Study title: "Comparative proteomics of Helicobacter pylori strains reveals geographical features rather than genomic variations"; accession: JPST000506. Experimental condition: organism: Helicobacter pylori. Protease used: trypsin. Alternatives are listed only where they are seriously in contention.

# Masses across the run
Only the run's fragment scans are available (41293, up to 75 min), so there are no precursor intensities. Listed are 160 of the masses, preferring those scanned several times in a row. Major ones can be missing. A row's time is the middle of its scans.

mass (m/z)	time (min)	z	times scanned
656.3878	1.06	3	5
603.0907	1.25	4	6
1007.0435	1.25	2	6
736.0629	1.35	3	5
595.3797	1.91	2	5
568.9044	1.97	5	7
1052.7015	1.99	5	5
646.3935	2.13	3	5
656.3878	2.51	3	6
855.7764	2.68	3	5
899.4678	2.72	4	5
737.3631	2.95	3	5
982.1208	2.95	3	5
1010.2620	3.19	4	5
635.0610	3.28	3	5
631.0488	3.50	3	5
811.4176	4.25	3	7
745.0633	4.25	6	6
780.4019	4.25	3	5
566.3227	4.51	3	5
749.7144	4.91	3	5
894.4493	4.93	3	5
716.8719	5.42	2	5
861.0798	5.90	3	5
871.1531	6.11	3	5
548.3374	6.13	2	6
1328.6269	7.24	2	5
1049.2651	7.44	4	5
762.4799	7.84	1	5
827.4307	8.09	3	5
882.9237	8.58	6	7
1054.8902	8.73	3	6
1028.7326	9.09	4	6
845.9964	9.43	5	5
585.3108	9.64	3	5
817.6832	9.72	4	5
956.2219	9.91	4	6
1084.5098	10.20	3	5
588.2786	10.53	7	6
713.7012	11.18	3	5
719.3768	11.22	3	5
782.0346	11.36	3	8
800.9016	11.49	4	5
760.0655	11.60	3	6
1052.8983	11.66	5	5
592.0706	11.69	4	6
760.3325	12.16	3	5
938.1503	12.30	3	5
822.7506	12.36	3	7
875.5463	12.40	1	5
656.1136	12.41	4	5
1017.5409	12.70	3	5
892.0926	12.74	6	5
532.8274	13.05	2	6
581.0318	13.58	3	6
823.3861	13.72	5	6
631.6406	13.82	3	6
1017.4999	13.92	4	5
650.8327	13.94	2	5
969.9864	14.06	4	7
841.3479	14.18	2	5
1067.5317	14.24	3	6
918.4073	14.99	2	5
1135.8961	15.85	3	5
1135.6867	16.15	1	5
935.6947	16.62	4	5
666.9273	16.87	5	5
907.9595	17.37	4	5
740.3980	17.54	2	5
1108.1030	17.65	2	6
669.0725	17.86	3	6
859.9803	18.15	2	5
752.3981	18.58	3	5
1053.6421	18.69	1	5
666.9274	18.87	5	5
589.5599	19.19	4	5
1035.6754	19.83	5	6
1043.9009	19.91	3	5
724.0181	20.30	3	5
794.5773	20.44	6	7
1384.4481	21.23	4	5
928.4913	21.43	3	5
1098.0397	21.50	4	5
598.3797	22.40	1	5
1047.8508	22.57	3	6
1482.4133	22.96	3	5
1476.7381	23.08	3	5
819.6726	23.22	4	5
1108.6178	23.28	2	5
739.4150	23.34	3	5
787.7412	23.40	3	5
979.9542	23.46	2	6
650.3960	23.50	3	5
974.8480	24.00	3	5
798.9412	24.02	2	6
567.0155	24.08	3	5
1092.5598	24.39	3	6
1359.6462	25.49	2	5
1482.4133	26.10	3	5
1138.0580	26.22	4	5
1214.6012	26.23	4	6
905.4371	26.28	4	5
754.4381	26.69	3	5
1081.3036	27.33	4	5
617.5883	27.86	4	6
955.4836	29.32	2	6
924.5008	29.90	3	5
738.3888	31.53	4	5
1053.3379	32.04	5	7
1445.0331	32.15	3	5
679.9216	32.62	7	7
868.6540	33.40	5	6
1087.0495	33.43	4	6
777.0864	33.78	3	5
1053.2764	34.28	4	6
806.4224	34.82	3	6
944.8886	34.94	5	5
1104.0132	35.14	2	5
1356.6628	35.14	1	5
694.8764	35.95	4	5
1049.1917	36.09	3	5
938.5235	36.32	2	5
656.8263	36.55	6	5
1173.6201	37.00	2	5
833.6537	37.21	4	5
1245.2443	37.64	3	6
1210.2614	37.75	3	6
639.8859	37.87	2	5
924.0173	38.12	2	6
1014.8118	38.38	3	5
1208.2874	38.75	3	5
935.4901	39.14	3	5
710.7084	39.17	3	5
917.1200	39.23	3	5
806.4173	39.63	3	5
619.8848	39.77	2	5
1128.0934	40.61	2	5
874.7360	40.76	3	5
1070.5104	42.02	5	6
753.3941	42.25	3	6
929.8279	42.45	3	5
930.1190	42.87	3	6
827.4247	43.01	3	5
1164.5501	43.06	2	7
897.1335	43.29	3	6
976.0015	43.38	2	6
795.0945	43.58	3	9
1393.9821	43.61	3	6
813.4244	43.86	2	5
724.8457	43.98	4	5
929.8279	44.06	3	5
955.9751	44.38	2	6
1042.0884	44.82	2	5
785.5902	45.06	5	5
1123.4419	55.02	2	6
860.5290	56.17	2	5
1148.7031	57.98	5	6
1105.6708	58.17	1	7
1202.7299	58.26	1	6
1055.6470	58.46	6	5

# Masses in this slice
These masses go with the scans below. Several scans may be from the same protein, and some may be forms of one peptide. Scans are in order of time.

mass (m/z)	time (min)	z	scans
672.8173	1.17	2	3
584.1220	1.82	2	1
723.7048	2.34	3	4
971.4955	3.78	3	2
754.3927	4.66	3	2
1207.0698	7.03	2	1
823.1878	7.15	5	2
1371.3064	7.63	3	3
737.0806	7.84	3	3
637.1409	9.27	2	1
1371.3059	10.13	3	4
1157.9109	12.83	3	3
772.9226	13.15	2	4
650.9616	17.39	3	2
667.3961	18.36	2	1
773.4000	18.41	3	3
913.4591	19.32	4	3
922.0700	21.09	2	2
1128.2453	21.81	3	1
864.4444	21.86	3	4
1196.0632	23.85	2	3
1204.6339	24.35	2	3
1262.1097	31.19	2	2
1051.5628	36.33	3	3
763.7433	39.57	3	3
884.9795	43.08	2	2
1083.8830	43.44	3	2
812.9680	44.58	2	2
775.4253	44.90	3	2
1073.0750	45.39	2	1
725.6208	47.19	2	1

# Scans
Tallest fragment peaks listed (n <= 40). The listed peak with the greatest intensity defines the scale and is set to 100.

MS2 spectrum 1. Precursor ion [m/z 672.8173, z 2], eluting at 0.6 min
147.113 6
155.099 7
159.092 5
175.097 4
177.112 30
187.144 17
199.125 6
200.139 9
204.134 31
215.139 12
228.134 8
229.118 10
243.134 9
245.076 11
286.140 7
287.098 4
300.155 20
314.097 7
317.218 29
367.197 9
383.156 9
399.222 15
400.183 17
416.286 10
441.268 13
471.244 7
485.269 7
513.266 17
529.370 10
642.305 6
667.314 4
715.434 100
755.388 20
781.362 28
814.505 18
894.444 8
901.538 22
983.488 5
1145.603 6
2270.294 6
Sequences that fit: no reliable match

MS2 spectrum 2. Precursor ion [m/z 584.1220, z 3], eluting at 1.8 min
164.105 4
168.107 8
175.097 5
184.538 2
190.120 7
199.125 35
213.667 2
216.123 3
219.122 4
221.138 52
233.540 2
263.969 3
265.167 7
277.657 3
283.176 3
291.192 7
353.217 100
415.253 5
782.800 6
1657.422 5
Sequences that fit: no reliable match

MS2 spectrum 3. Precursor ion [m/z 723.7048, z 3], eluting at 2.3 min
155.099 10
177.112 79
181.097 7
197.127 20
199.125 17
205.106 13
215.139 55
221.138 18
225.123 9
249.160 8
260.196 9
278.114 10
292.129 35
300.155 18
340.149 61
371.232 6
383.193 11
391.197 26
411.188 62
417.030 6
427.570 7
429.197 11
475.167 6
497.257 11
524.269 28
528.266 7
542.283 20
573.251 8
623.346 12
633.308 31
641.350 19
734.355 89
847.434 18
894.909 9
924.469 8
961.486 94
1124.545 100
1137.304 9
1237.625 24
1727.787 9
Sequences that fit: {"EIDALVYQLYNLTDEEIK": 0.55, "EIDALVYQIYNLTDEEIK": 0.40}
Source protein: a variant or close relative of site-specific DNA-methyltransferase (adenine-specific) (HK440_00055, A0AAE7APY2)
Fragment assignments (first sequence):
1124.545  y9
961.486  y8
734.355  y6
411.188  b4-H2O
340.149  b3-H2O
215.139  a2
292.129  int. YQ
633.308  y5
524.269  b5-H2O
391.197  int. VYQ
1237.625  y10
542.283  b5
641.350  b6
300.155  int. IDA
847.434  y7
429.197  b4
278.114  int. YN
260.196  y2
225.123  b2-H2O
475.167  int. TDEE
371.232  y3-H2O

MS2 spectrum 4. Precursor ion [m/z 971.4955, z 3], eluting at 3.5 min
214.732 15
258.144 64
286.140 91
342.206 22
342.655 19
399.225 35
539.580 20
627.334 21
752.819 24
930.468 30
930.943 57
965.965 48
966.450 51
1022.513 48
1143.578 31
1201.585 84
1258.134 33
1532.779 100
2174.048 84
Sequences that fit: {"D(+57.02)LLLDIEIAPC(+57.02)EIVRDDDNLALSSR": 0.20, "(+57.02)-DLLLDIEIAPC(+57.02)EIVRDDDNLALSSR": 0.15}
Source protein: a variant or close relative of Pantothenate synthetase (panC, A0A496JG87), if the peptide is right
Fragment assignments (first sequence):
286.140  b2
258.144  a2
1022.513  y18 2+
965.965  y17 2+
399.225  b3
1143.578  y20 2+
930.468  y16 2+
342.206  int. LLD
627.334  b5

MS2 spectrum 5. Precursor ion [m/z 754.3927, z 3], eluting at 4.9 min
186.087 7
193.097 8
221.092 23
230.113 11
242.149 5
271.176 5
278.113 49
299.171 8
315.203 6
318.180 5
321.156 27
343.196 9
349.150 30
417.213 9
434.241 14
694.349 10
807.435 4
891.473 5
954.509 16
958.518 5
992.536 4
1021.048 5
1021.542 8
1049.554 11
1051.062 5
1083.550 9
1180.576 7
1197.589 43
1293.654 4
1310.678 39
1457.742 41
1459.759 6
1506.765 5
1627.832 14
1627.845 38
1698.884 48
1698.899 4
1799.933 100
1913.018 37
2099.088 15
Sequences that fit: {"YGGAITAGLFLNEFIRDEFK": 0.99}
Source protein: Cytosol aminopeptidase (pepA, O25294)
Fragment assignments:
1799.933  y15
278.113  b3
1698.884  y14
1197.589  y9
1457.742  y11
1310.678  y10
1627.845  y13
1913.018  y16
349.150  b4
321.156  a4
221.092  b2
954.509  y7
230.113  int. TAG
1049.554  y19 2+
694.349  y5
343.196  int. GAIT
1083.550  y8
299.171  int. GGAI
193.097  a2
1021.542  y18 2+ isotope
186.087  int. GGA
1021.048  y18 2+
242.149  int. GAI
318.180  int. GLF
891.473  y15-H2O 2+
1293.654  y10-NH3
807.435  y6
992.536  y17 2+

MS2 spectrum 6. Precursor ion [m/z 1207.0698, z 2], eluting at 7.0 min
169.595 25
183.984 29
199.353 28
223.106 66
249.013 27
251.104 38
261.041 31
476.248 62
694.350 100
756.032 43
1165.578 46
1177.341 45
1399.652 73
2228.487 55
Sequences that fit: {"SYISTYGLEFSGLWDAFNSQK": 0.90}
Source protein: Outer membrane protein (HG562_05370, A0AAE7TR52)
Fragment assignments:
694.350  y6
1399.652  y12
223.106  a2
476.248  y4
1165.578  y10
251.104  b2

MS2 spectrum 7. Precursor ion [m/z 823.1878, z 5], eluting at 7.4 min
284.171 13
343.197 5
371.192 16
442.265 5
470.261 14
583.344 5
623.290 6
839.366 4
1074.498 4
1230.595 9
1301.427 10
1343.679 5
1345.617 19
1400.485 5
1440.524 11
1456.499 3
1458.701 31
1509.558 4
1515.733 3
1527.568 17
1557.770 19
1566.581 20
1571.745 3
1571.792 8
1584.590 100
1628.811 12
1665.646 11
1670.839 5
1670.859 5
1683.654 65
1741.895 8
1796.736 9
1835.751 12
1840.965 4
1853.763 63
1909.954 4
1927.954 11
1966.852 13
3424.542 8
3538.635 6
Sequences that fit: {"GAEIVLDGVEYMVLELEDILGIVSSGSC(+57.02)C(+57.02)HTDNHDHK": 0.60}
Source protein: a variant or close relative of Co-chaperonin GroES (groES, P0A0R3), if the peptide is right
Fragment assignments:
1853.763  y16
371.192  b4
470.261  b5
284.171  y2
1835.751  y16-H2O
583.344  b6
343.197  a4
442.265  a5

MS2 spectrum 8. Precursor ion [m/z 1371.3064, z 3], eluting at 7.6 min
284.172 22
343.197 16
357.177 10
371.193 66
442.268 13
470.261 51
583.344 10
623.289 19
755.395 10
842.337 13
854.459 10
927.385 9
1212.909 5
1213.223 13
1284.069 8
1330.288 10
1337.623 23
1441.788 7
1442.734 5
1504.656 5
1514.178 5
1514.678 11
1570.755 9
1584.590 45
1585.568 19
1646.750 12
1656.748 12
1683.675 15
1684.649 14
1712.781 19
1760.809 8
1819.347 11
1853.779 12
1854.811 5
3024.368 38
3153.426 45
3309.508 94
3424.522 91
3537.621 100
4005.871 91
Sequences that fit: {"GAEIVLDGVEYMVLELEDILGIVSSGSC(+57.02)C(+57.02)HTDNHDHK": 0.60}
Source protein: a variant or close relative of Co-chaperonin GroES (groES, P0A0R3), if the peptide is right
Fragment assignments:
371.193  b4
470.261  b5
284.172  y2
343.197  a4
442.268  a5
1853.779  y16
583.344  b6
755.395  b8
854.459  b9
927.385  y16 2+
1854.811  y16 isotope

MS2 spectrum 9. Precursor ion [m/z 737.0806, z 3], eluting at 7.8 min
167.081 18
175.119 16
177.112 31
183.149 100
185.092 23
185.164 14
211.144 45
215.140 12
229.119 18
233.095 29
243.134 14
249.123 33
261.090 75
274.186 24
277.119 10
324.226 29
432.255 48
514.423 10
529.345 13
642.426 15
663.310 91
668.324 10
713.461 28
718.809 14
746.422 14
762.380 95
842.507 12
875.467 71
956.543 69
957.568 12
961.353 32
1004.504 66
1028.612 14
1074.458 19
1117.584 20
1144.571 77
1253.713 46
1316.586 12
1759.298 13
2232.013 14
Sequences that fit: {"FQ(+0.98)PILLNEPSINEALQILR": 0.80, "FQPILLN(+0.98)EPSINEALQILR": 0.10}
Source protein: Chaperone protein ClpB (clpB, P71404)
Fragment assignments (first sequence):
249.123  a2
713.461  y6
175.119  y1
642.426  y5
529.345  y4
842.507  y7
277.119  b2

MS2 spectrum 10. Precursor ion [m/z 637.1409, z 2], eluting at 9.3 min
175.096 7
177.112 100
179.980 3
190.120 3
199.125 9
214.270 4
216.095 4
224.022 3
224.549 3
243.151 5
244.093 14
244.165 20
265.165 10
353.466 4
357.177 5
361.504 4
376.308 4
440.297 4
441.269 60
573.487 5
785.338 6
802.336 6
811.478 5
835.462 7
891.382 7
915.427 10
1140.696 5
Sequences that fit: no reliable match

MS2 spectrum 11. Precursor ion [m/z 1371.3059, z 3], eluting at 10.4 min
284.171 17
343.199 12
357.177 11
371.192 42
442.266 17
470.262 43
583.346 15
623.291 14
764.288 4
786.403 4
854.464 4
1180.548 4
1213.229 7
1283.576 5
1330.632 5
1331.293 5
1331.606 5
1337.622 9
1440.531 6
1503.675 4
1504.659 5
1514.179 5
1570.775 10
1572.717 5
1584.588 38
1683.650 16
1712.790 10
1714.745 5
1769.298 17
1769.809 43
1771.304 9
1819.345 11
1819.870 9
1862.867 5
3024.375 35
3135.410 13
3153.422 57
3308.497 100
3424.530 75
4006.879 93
Sequences that fit: {"GAEIVLDGVEYMVLELEDILGIVSSGSC(+57.02)C(+57.02)HTDNHDHK": 0.60}
Source protein: a variant or close relative of Co-chaperonin GroES (groES, P0A0R3), if the peptide is right
Fragment assignments:
470.262  b5
371.192  b4
284.171  y2
442.266  a5
583.346  b6
343.199  a4
1862.867  y33-NH3 2+
854.464  b9

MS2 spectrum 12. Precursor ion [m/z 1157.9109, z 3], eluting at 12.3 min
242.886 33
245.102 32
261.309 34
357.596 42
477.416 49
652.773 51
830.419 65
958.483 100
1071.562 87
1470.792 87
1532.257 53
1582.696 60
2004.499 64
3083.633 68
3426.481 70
Sequences that fit: {"C(+57.02)LLKTMKLPPSN(+0.98)STQDTQQDLINETQQNPK": 0.20, "C(+57.02)LLKTMKLPPSNSTQDTQQDLINETQQNPK with an M+1 precursor": 0.15, "EGM(+15.99)SQSNNPSKEELDLIITNALIVDYTGIYK": 0.15, "C(+57.02)LLKTMKLPPSNSTQDTQ(+0.98)QDLINETQQNPK": 0.10}
Source protein: Galactosyltransferase (jhp0563, A0A387K3H0), if the peptide is right
Fragment assignments (first sequence):
958.483  y8
1071.562  y9

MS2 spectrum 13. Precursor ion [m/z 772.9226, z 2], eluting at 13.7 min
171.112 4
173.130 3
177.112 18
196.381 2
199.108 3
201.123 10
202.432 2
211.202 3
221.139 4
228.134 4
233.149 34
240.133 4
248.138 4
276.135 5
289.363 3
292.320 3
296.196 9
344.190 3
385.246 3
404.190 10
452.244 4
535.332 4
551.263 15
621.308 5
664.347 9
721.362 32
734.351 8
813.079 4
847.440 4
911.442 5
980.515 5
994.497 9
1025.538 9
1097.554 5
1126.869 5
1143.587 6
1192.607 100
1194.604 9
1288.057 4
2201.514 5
Sequences that fit: no confident match

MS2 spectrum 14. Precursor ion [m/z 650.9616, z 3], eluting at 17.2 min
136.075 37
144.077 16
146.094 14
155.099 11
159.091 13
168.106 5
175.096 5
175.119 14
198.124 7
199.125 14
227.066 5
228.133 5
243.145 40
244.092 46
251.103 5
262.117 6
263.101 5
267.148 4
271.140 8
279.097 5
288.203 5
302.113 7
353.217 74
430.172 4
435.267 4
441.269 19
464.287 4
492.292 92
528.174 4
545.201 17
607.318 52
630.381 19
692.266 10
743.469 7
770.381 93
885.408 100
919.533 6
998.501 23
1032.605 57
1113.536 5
Sequences that fit: {"DQWDFFNLDYDGFIR": 0.99}
Source protein: Methionine--tRNA ligase (metG, P56127)
Fragment assignments:
885.408  y7
770.381  y6
492.292  y4
607.318  y5
244.092  b2
136.075  imm. Y
998.501  y8
545.201  b4
175.119  y1
159.091  imm. W
692.266  b5
302.113  int. WD
262.117  int. FN
227.066  b2-NH3
251.103  int. DY-CO
263.101  int. DF
288.203  y2
228.133  int. NL
279.097  int. DY
435.267  y3
430.172  b3
528.174  b4-NH3

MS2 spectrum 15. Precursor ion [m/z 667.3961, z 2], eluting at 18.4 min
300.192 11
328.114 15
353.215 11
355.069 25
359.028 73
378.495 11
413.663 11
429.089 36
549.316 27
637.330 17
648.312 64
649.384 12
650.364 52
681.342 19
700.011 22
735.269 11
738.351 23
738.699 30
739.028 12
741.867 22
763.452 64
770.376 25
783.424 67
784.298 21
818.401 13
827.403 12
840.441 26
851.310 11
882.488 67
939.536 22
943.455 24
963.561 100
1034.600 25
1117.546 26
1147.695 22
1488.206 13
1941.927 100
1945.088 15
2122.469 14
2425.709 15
Sequences that fit: {"SVLASLLTFLNR": 0.99}
Source protein: RelA/SpoT family protein (HGK51_03790, A0ABD7CC42)
Fragment assignments:
963.561  y8
763.452  y6
650.364  y5
549.316  y4
1034.600  y9
1147.695  y10
300.192  b3
353.215  b4-H2O

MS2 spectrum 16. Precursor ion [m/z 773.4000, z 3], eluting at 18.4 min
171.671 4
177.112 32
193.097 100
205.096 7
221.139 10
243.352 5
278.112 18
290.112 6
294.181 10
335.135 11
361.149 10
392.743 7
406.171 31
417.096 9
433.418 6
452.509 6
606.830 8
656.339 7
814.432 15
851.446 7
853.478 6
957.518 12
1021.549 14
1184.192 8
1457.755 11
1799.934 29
Sequences that fit: {"(+57.02)-YGGAITAGLFLNEFIRDEFK": 0.35}
Source protein: Cytosol aminopeptidase (pepA, O25294), if the peptide is right
Fragment assignments:
193.097  a1
406.171  b4
1799.934  y15
278.112  b2
814.432  y13 2+
1457.755  y11
335.135  b3
294.181  y2

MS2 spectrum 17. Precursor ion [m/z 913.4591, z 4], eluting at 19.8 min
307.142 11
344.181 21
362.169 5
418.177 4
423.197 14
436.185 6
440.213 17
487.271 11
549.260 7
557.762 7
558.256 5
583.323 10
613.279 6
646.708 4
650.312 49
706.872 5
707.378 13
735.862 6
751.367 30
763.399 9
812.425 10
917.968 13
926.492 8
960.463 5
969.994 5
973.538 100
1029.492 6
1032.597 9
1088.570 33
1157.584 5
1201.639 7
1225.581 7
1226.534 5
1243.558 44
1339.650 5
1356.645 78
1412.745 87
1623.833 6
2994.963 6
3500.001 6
Sequences that fit: {"TPYIFEYNSQLLEAFPNPNPNLDPLITLEC(+57.02)K": 0.99}
Source protein: NADPH-dependent 7-cyano-7-deazaguanine reductase (queF, O25959)
Fragment assignments:
973.538  y8
1412.745  y12
1356.645  b11
650.312  y5
1243.558  b10
1088.570  y9
751.367  b6
344.181  int. TLE
440.213  int. PNLD
423.197  int. PNPN
917.968  y16 2+
307.142  y2
487.271  y8 2+
812.425  y14 2+
763.399  y6
1201.639  y10
549.260  y4
436.185  y3
1623.833  y14
362.169  b3
1226.534  b10-NH3
706.872  y12 2+
418.177  y3-H2O

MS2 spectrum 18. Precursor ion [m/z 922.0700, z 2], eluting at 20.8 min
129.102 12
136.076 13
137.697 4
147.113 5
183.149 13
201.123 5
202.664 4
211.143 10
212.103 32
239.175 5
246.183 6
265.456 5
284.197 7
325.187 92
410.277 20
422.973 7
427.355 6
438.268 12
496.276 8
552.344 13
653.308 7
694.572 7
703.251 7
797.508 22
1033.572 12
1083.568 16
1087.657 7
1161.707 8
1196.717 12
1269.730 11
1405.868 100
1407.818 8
Sequences that fit: {"IPNLPIGLDIPILLDVK": 0.90}
Source protein: a variant or close relative of Flagellar hook-associated protein FlgL (flgL, A0AAW9KUA9)
Fragment assignments:
1405.868  y13
325.187  b3
212.103  int. PN
797.508  y7
410.277  a4
183.149  a2
552.344  int. PILLD
438.268  b4
129.102  y1-H2O
211.143  b2
496.276  int. PIGLD
284.197  int. IGL
246.183  y2
147.113  y1

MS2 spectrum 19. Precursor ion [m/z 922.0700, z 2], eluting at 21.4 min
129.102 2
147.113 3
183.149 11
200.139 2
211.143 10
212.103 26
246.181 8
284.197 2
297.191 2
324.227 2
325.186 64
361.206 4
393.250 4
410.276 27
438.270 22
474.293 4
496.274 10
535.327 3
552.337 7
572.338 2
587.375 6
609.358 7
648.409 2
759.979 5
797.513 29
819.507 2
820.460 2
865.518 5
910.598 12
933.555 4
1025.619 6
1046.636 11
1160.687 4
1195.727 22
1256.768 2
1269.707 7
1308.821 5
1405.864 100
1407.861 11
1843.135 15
Same precursor as scan 18. Shared peaks include scan 18's b2, b3, b4, y1, y2, y7 and y13.
Sequences that fit: {"IPNLPIGLDIPILLDVK": 0.99}
Source protein: a variant or close relative of Flagellar hook-associated protein FlgL (flgL, A0AAW9KUA9)
Fragment assignments:
1405.864  y13
325.186  b3
797.513  y7
410.276  a4
212.103  int. PN
438.270  b4
1195.727  y11
1843.135  prec
910.598  y8
183.149  a2
1046.636  b10
211.143  b2
496.274  int. PIGLD
246.181  y2
609.358  int. PIGLDI
552.337  int. PILLD
1025.619  y9
587.375  y5
1308.821  y12
759.979  y14 2+
865.518  y16 2+
474.293  y4
361.206  y3
147.113  y1
535.327  b5
297.191  a3
1256.768  b12
324.227  int. LPI
284.197  int. IGL
648.409  b6
129.102  y1-H2O

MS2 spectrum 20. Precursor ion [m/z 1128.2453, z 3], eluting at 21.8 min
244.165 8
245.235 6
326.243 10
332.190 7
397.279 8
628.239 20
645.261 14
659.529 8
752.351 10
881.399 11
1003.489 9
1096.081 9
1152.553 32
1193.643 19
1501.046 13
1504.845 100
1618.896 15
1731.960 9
Sequences that fit: {"DGMNNLVTITFSQTEINPTIADEIFVFKPK": 0.60}
Source protein: Outer-membrane lipoprotein carrier protein (BB413_00860, A0A2A6XGY3), if the peptide is right
Fragment assignments:
1504.845  y13
628.239  b6-NH3
1193.643  y10
1618.896  y14
645.261  b6
1731.960  y15
244.165  y2

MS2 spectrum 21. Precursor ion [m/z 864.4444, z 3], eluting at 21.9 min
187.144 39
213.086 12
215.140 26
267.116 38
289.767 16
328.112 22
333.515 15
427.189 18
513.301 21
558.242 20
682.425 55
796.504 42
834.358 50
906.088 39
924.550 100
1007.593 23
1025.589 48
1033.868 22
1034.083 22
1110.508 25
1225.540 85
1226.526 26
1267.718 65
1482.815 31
Sequences that fit: {"RLGLEILETLEVDYLEFC(+57.02)NHK": 0.90}
Source protein: a variant or close relative of Pantothenate synthetase (panC, A0A496JG87)
Fragment assignments:
924.550  b8
1225.540  y9
1267.718  b11
682.425  b6
834.358  y6
1025.589  b9
187.144  int. TL-CO
1226.526  y9 isotope
215.140  int. TL
1110.508  y8
1007.593  b9-H2O
513.301  b9 2+
558.242  y4

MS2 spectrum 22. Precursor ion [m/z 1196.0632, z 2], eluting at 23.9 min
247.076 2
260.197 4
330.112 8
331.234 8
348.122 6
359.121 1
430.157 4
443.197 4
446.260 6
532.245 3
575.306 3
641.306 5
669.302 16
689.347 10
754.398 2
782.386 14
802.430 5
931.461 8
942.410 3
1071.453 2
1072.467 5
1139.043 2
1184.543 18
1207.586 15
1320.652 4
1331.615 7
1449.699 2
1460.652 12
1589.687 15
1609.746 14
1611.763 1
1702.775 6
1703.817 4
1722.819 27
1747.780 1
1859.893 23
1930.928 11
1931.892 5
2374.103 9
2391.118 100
Sequences that fit: {"DMTIAHLC(+57.02)EIFEEINEDALK": 0.99}
Source protein: 2-oxoacid:ferredoxin oxidoreductase subunit alpha (HGK51_05280, A0ABD7CCW7)
Fragment assignments:
2391.118  prec
1722.819  y14
1859.893  y15
1184.543  b10
669.302  b6
1207.586  y10
1589.687  b13
1609.746  y13
782.386  b7
1460.652  b12
1930.928  y16
689.347  y6
331.234  y3
931.461  y8
330.112  b3-H2O
1331.615  b11
348.122  b3
1702.775  b14
446.260  y4
802.430  y7
641.306  a6
443.197  b4-H2O
260.197  y2
1320.652  y11
430.157  int. NEDA
575.306  y5
532.245  b5
942.410  b8
754.398  a7
1449.699  y12
247.076  b2
1071.453  b9
359.121  int. NED

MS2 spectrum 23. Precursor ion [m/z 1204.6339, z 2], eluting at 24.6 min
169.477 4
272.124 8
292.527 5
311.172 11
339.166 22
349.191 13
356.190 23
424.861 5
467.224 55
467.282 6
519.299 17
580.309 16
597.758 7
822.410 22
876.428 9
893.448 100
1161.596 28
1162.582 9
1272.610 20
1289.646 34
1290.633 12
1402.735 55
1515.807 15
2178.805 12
Sequences that fit: {"(-17.03)-QNIQLNQALIQSLENAQGLMAK": 0.90}
Source protein: Chaperone protein ClpB (clpB, P71404)
Fragment assignments:
893.448  b8
467.224  b4
1402.735  y13
1289.646  y12
1161.596  y11
356.190  int. NIQ
339.166  b3
822.410  b7
519.299  y5
580.309  b5
1515.807  y14
349.191  y3
1290.633  y12 isotope
311.172  a3
876.428  b8-NH3
1162.582  y11 isotope

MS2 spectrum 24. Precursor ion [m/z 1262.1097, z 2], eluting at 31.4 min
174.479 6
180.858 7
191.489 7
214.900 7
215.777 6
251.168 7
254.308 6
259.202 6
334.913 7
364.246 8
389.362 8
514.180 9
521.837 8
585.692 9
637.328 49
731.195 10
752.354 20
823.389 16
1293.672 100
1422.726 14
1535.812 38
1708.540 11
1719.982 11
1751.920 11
Sequences that fit: {"EDEGTIEDVIEPFLLAN(+0.98)GYLER": 0.90}
Source protein: Holliday junction branch migration complex subunit RuvB (ruvB, O25699)
Fragment assignments:
1293.672  y11
637.328  y5
1535.812  y13
752.354  y6
823.389  y7
1422.726  y12
514.180  b5-H2O

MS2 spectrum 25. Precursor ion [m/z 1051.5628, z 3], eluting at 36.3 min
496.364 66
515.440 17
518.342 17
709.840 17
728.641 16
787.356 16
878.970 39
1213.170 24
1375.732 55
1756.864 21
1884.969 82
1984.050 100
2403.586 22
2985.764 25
Sequences that fit: {"MNQEILDVLIVGAGPGGIATAVEC(+57.02)EIAGVKK": 0.60}
Source protein: a variant or close relative of NAD(P)/FAD-dependent oxidoreductase (RGC53_06330, A0AAW8XE08), if the peptide is right
Fragment assignments:
1984.050  y21
1884.969  y20
1375.732  y13
878.970  y18 2+
1756.864  y18

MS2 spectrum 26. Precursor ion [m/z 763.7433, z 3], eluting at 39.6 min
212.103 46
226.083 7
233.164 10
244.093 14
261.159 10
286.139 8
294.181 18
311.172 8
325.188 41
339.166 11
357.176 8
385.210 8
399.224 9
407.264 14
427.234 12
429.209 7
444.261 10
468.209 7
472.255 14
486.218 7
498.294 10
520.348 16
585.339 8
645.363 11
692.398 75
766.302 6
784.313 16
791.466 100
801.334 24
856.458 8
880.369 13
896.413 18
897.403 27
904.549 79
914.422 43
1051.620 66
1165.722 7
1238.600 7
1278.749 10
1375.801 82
Sequences that fit: {"ENLESNNIPNLFIVGDILFK": 0.99}
Source protein: NAD(P)/FAD-dependent oxidoreductase (RGC53_06330, A0AAW8XE08)
Fragment assignments:
791.466  y7
1375.801  y12
904.549  y8
692.398  y6
1051.620  y9
212.103  int. PN
914.422  b8
325.188  int. NIP
897.403  b8-NH3
801.334  b7
294.181  y2
896.413  b8-H2O
784.313  b7-NH3
520.348  y4
472.255  int. PNLF
407.264  y3
244.093  b2
339.166  b3-H2O
233.164  int. LF-CO
444.261  y8-NH3 2+
1278.749  y11
261.159  int. LF
399.224  int. GDIL
585.339  int. PNLFI
357.176  b3
286.139  int. GDI
385.210  int. IVGD
468.209  b4-H2O
429.209  int. SNNI
226.083  b2-H2O
486.218  b4
1238.600  b11

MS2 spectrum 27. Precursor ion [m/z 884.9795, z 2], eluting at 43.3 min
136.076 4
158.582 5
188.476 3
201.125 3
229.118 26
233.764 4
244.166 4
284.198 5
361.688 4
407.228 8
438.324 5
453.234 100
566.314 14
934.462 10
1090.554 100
Sequences that fit: {"(-17.03)-QILDLIGVDFNLNSPK": 0.90}
Source protein: a variant or close relative of DNA polymerase I (polA, P56105)
Fragment assignments:
453.234  b4
1090.554  y10
229.118  int. LD
566.314  b5
934.462  y8
284.198  int. LIG
244.166  y2
201.125  int. LD-CO

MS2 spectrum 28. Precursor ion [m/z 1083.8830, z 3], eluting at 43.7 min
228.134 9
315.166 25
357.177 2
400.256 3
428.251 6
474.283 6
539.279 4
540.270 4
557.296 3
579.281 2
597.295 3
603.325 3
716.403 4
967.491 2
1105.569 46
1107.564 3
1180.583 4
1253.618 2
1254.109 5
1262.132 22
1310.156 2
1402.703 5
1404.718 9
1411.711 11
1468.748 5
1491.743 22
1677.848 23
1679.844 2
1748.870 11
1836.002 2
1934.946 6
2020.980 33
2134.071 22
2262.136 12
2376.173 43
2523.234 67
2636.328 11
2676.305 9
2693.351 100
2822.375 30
Sequences that fit: {"SLNLEGIFNQLSNAAWSGNKPYELEWLR": 0.99}
Source protein: 2,3,4,5-tetrahydropyridine-2,6-dicarboxylate N-succinyltransferase (dapD, O25343)
Fragment assignments:
2693.351  y23
2523.234  y21
1105.569  y8
2376.173  y20
2020.980  y17
2822.375  y24
315.166  b3
1677.848  y13
2134.071  y18
1491.743  y12
1262.132  y21 2+
2262.136  y19
1748.870  y14
2636.328  y22
1411.711  y24 2+
1404.718  y11
228.134  int. LN
2676.305  y23-NH3
474.283  y3
428.251  b4
1254.109  y21-NH3 2+ isotope
1402.703  y24-H2O 2+
539.279  b5-H2O
716.403  y5
540.270  b5-NH3
400.256  a4
597.295  b6-NH3
557.296  b5
603.325  y4
357.177  int. NLE
1310.156  y22-NH3 2+
967.491  y16 2+
1253.618  y21-NH3 2+

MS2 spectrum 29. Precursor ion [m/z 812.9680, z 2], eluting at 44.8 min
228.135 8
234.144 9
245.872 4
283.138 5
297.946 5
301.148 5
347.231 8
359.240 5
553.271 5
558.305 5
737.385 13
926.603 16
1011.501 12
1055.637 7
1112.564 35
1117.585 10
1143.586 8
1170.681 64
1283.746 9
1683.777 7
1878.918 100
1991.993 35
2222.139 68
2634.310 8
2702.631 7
Sequences that fit: {"GAVNIDEILDLLAIR": 0.90}
Source protein: RelA/SpoT family protein (HGK51_03790, A0ABD7CC42)
Fragment assignments:
1170.681  y10
926.603  y8
1283.746  y11
228.135  b3
1055.637  y9
553.271  b6-NH3
359.240  y3

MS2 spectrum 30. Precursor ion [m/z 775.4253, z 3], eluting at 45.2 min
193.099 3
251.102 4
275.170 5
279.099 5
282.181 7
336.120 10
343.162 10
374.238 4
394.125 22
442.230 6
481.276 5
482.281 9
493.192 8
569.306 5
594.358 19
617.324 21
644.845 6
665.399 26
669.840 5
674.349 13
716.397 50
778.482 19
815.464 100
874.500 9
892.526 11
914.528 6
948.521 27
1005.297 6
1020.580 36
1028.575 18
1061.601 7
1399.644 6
Sequences that fit: no reliable match
Some peaks fit a peptide that may have been co-isolated: APLAQIAINAGYDGGVVVNEVQK, 3+, precursor 776.09. Ions: y2 275.170, b3 282.181, y3 374.238, b5 481.276, b6 594.358, y5 617.324, b7 665.399, y6 716.397, b8 778.482, y7 815.464, b9 892.526, y8 914.528, b11 1020.580, y10 1028.575

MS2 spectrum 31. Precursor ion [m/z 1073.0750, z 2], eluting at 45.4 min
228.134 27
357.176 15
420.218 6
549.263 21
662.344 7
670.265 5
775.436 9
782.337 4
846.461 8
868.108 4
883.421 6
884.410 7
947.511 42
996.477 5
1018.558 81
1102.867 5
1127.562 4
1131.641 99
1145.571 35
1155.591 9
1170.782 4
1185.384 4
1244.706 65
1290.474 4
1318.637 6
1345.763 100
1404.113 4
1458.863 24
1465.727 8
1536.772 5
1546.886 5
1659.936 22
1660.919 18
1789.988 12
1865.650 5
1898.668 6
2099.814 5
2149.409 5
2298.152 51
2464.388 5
Sequences that fit: {"NIEEGGSLTIIATALIETGSR": 0.99}
Source protein: Transcription termination factor Rho (rho, Q9ZLS9)
Fragment assignments:
1345.763  y13
1131.641  y11
1018.558  y10
1244.706  y12
947.511  y9
228.134  b2
1458.863  y14
1659.936  y17
549.263  y5
1660.919  y17 isotope
357.176  b3
775.436  y7
846.461  y8
662.344  y6
884.410  b9-NH3
420.218  y4
883.421  b9-H2O
996.477  b10-H2O
670.265  b7-NH3
1127.562  b11

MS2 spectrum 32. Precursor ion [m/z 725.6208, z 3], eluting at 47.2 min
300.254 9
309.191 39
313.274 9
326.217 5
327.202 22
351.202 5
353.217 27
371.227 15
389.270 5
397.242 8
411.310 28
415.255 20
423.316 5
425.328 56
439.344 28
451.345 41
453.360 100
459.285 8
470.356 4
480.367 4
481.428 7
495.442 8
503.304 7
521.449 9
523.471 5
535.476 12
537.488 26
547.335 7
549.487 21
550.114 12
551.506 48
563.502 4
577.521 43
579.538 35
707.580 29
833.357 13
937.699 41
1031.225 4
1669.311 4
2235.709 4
Sequences that fit: unassigned

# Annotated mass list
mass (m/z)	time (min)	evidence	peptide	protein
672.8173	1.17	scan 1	not assigned	-
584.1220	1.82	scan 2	not assigned	-
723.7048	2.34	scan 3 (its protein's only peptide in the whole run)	EIDALVYQLYNLTDEEIK (I or L uncertain)	a variant or close relative of site-specific DNA-methyltransferase (adenine-specific) (A0AAE7APY2) (rests on one peptide)
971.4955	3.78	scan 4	D(+57.02)LLLDIEIAPC(+57.02)EIVRDDDNLALSSR (only a guess)	a variant or close relative of panC, if the peptide is right
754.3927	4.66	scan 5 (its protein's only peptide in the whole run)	YGGAITAGLFLNEFIRDEFK	pepA (rests on one peptide)
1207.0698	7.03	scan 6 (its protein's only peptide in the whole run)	SYISTYGLEFSGLWDAFNSQK	Outer membrane protein (A0AAE7TR52) (rests on one peptide)
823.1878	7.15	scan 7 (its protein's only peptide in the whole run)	GAEIVLDGVEYMVLELEDILGIVSSGSC(+57.02)C(+57.02)HTDNHDHK (uncertain)	a variant or close relative of groES, if the peptide is right (rests on one peptide)
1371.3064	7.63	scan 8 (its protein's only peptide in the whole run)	GAEIVLDGVEYMVLELEDILGIVSSGSC(+57.02)C(+57.02)HTDNHDHK (uncertain)	a variant or close relative of groES, if the peptide is right (rests on one peptide)
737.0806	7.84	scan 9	FQ(+0.98)PILLNEPSINEALQILR (site uncertain)	clpB
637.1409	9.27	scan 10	not assigned	-
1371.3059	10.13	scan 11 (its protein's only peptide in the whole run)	GAEIVLDGVEYMVLELEDILGIVSSGSC(+57.02)C(+57.02)HTDNHDHK (uncertain)	a variant or close relative of groES, if the peptide is right (rests on one peptide)
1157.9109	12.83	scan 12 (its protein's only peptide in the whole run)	C(+57.02)LLKTMKLPPSN(+0.98)STQDTQQDLINETQQNPK (only a guess)	Galactosyltransferase (A0A387K3H0), if the peptide is right (rests on one peptide)
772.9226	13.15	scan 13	not assigned	-
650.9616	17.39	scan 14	DQWDFFNLDYDGFIR	metG
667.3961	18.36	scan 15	SVLASLLTFLNR	RelA/SpoT family protein (A0ABD7CC42)
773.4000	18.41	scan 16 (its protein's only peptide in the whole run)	(+57.02)-YGGAITAGLFLNEFIRDEFK (only a guess)	pepA, if the peptide is right (rests on one peptide)
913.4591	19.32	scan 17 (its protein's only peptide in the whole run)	TPYIFEYNSQLLEAFPNPNPNLDPLITLEC(+57.02)K	queF (rests on one peptide)
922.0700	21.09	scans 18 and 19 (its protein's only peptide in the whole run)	IPNLPIGLDIPILLDVK	a variant or close relative of flgL (rests on one peptide)
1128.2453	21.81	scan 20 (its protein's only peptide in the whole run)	DGMNNLVTITFSQTEINPTIADEIFVFKPK (uncertain)	Outer-membrane lipoprotein carrier protein (A0A2A6XGY3), if the peptide is right (rests on one peptide)
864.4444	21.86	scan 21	RLGLEILETLEVDYLEFC(+57.02)NHK	a variant or close relative of panC
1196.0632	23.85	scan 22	DMTIAHLC(+57.02)EIFEEINEDALK	2-oxoacid:ferredoxin oxidoreductase subunit alpha (A0ABD7CCW7)
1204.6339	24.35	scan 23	(-17.03)-QNIQLNQALIQSLENAQGLMAK	clpB
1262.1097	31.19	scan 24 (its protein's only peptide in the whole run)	EDEGTIEDVIEPFLLAN(+0.98)GYLER	ruvB (rests on one peptide)
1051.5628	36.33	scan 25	MNQEILDVLIVGAGPGGIATAVEC(+57.02)EIAGVKK (uncertain)	a variant or close relative of NAD(P)/FAD-dependent oxidoreductase (A0AAW8XE08), if the peptide is right
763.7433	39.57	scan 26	ENLESNNIPNLFIVGDILFK	NAD(P)/FAD-dependent oxidoreductase (A0AAW8XE08)
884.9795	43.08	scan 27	(-17.03)-QILDLIGVDFNLNSPK	a variant or close relative of polA
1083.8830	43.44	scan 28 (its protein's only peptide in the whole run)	SLNLEGIFNQLSNAAWSGNKPYELEWLR	dapD (rests on one peptide)
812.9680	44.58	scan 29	GAVNIDEILDLLAIR	RelA/SpoT family protein (A0ABD7CC42)
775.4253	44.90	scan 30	not assigned	-
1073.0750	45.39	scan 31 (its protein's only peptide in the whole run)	NIEEGGSLTIIATALIETGSR	rho (rests on one peptide)
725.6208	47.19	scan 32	not assigned	-

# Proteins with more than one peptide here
- Scans 9 and 23: 2 peptides of Chaperone protein ClpB (clpB, P71404). These scans cover residues 81-102 and 330-348 of its 856 residues.
- Scans 15 and 29: 2 peptides of RelA/SpoT family protein (HGK51_03790, A0ABD7CC42). These scans cover residues 281-295 and 705-716 of its 776 residues.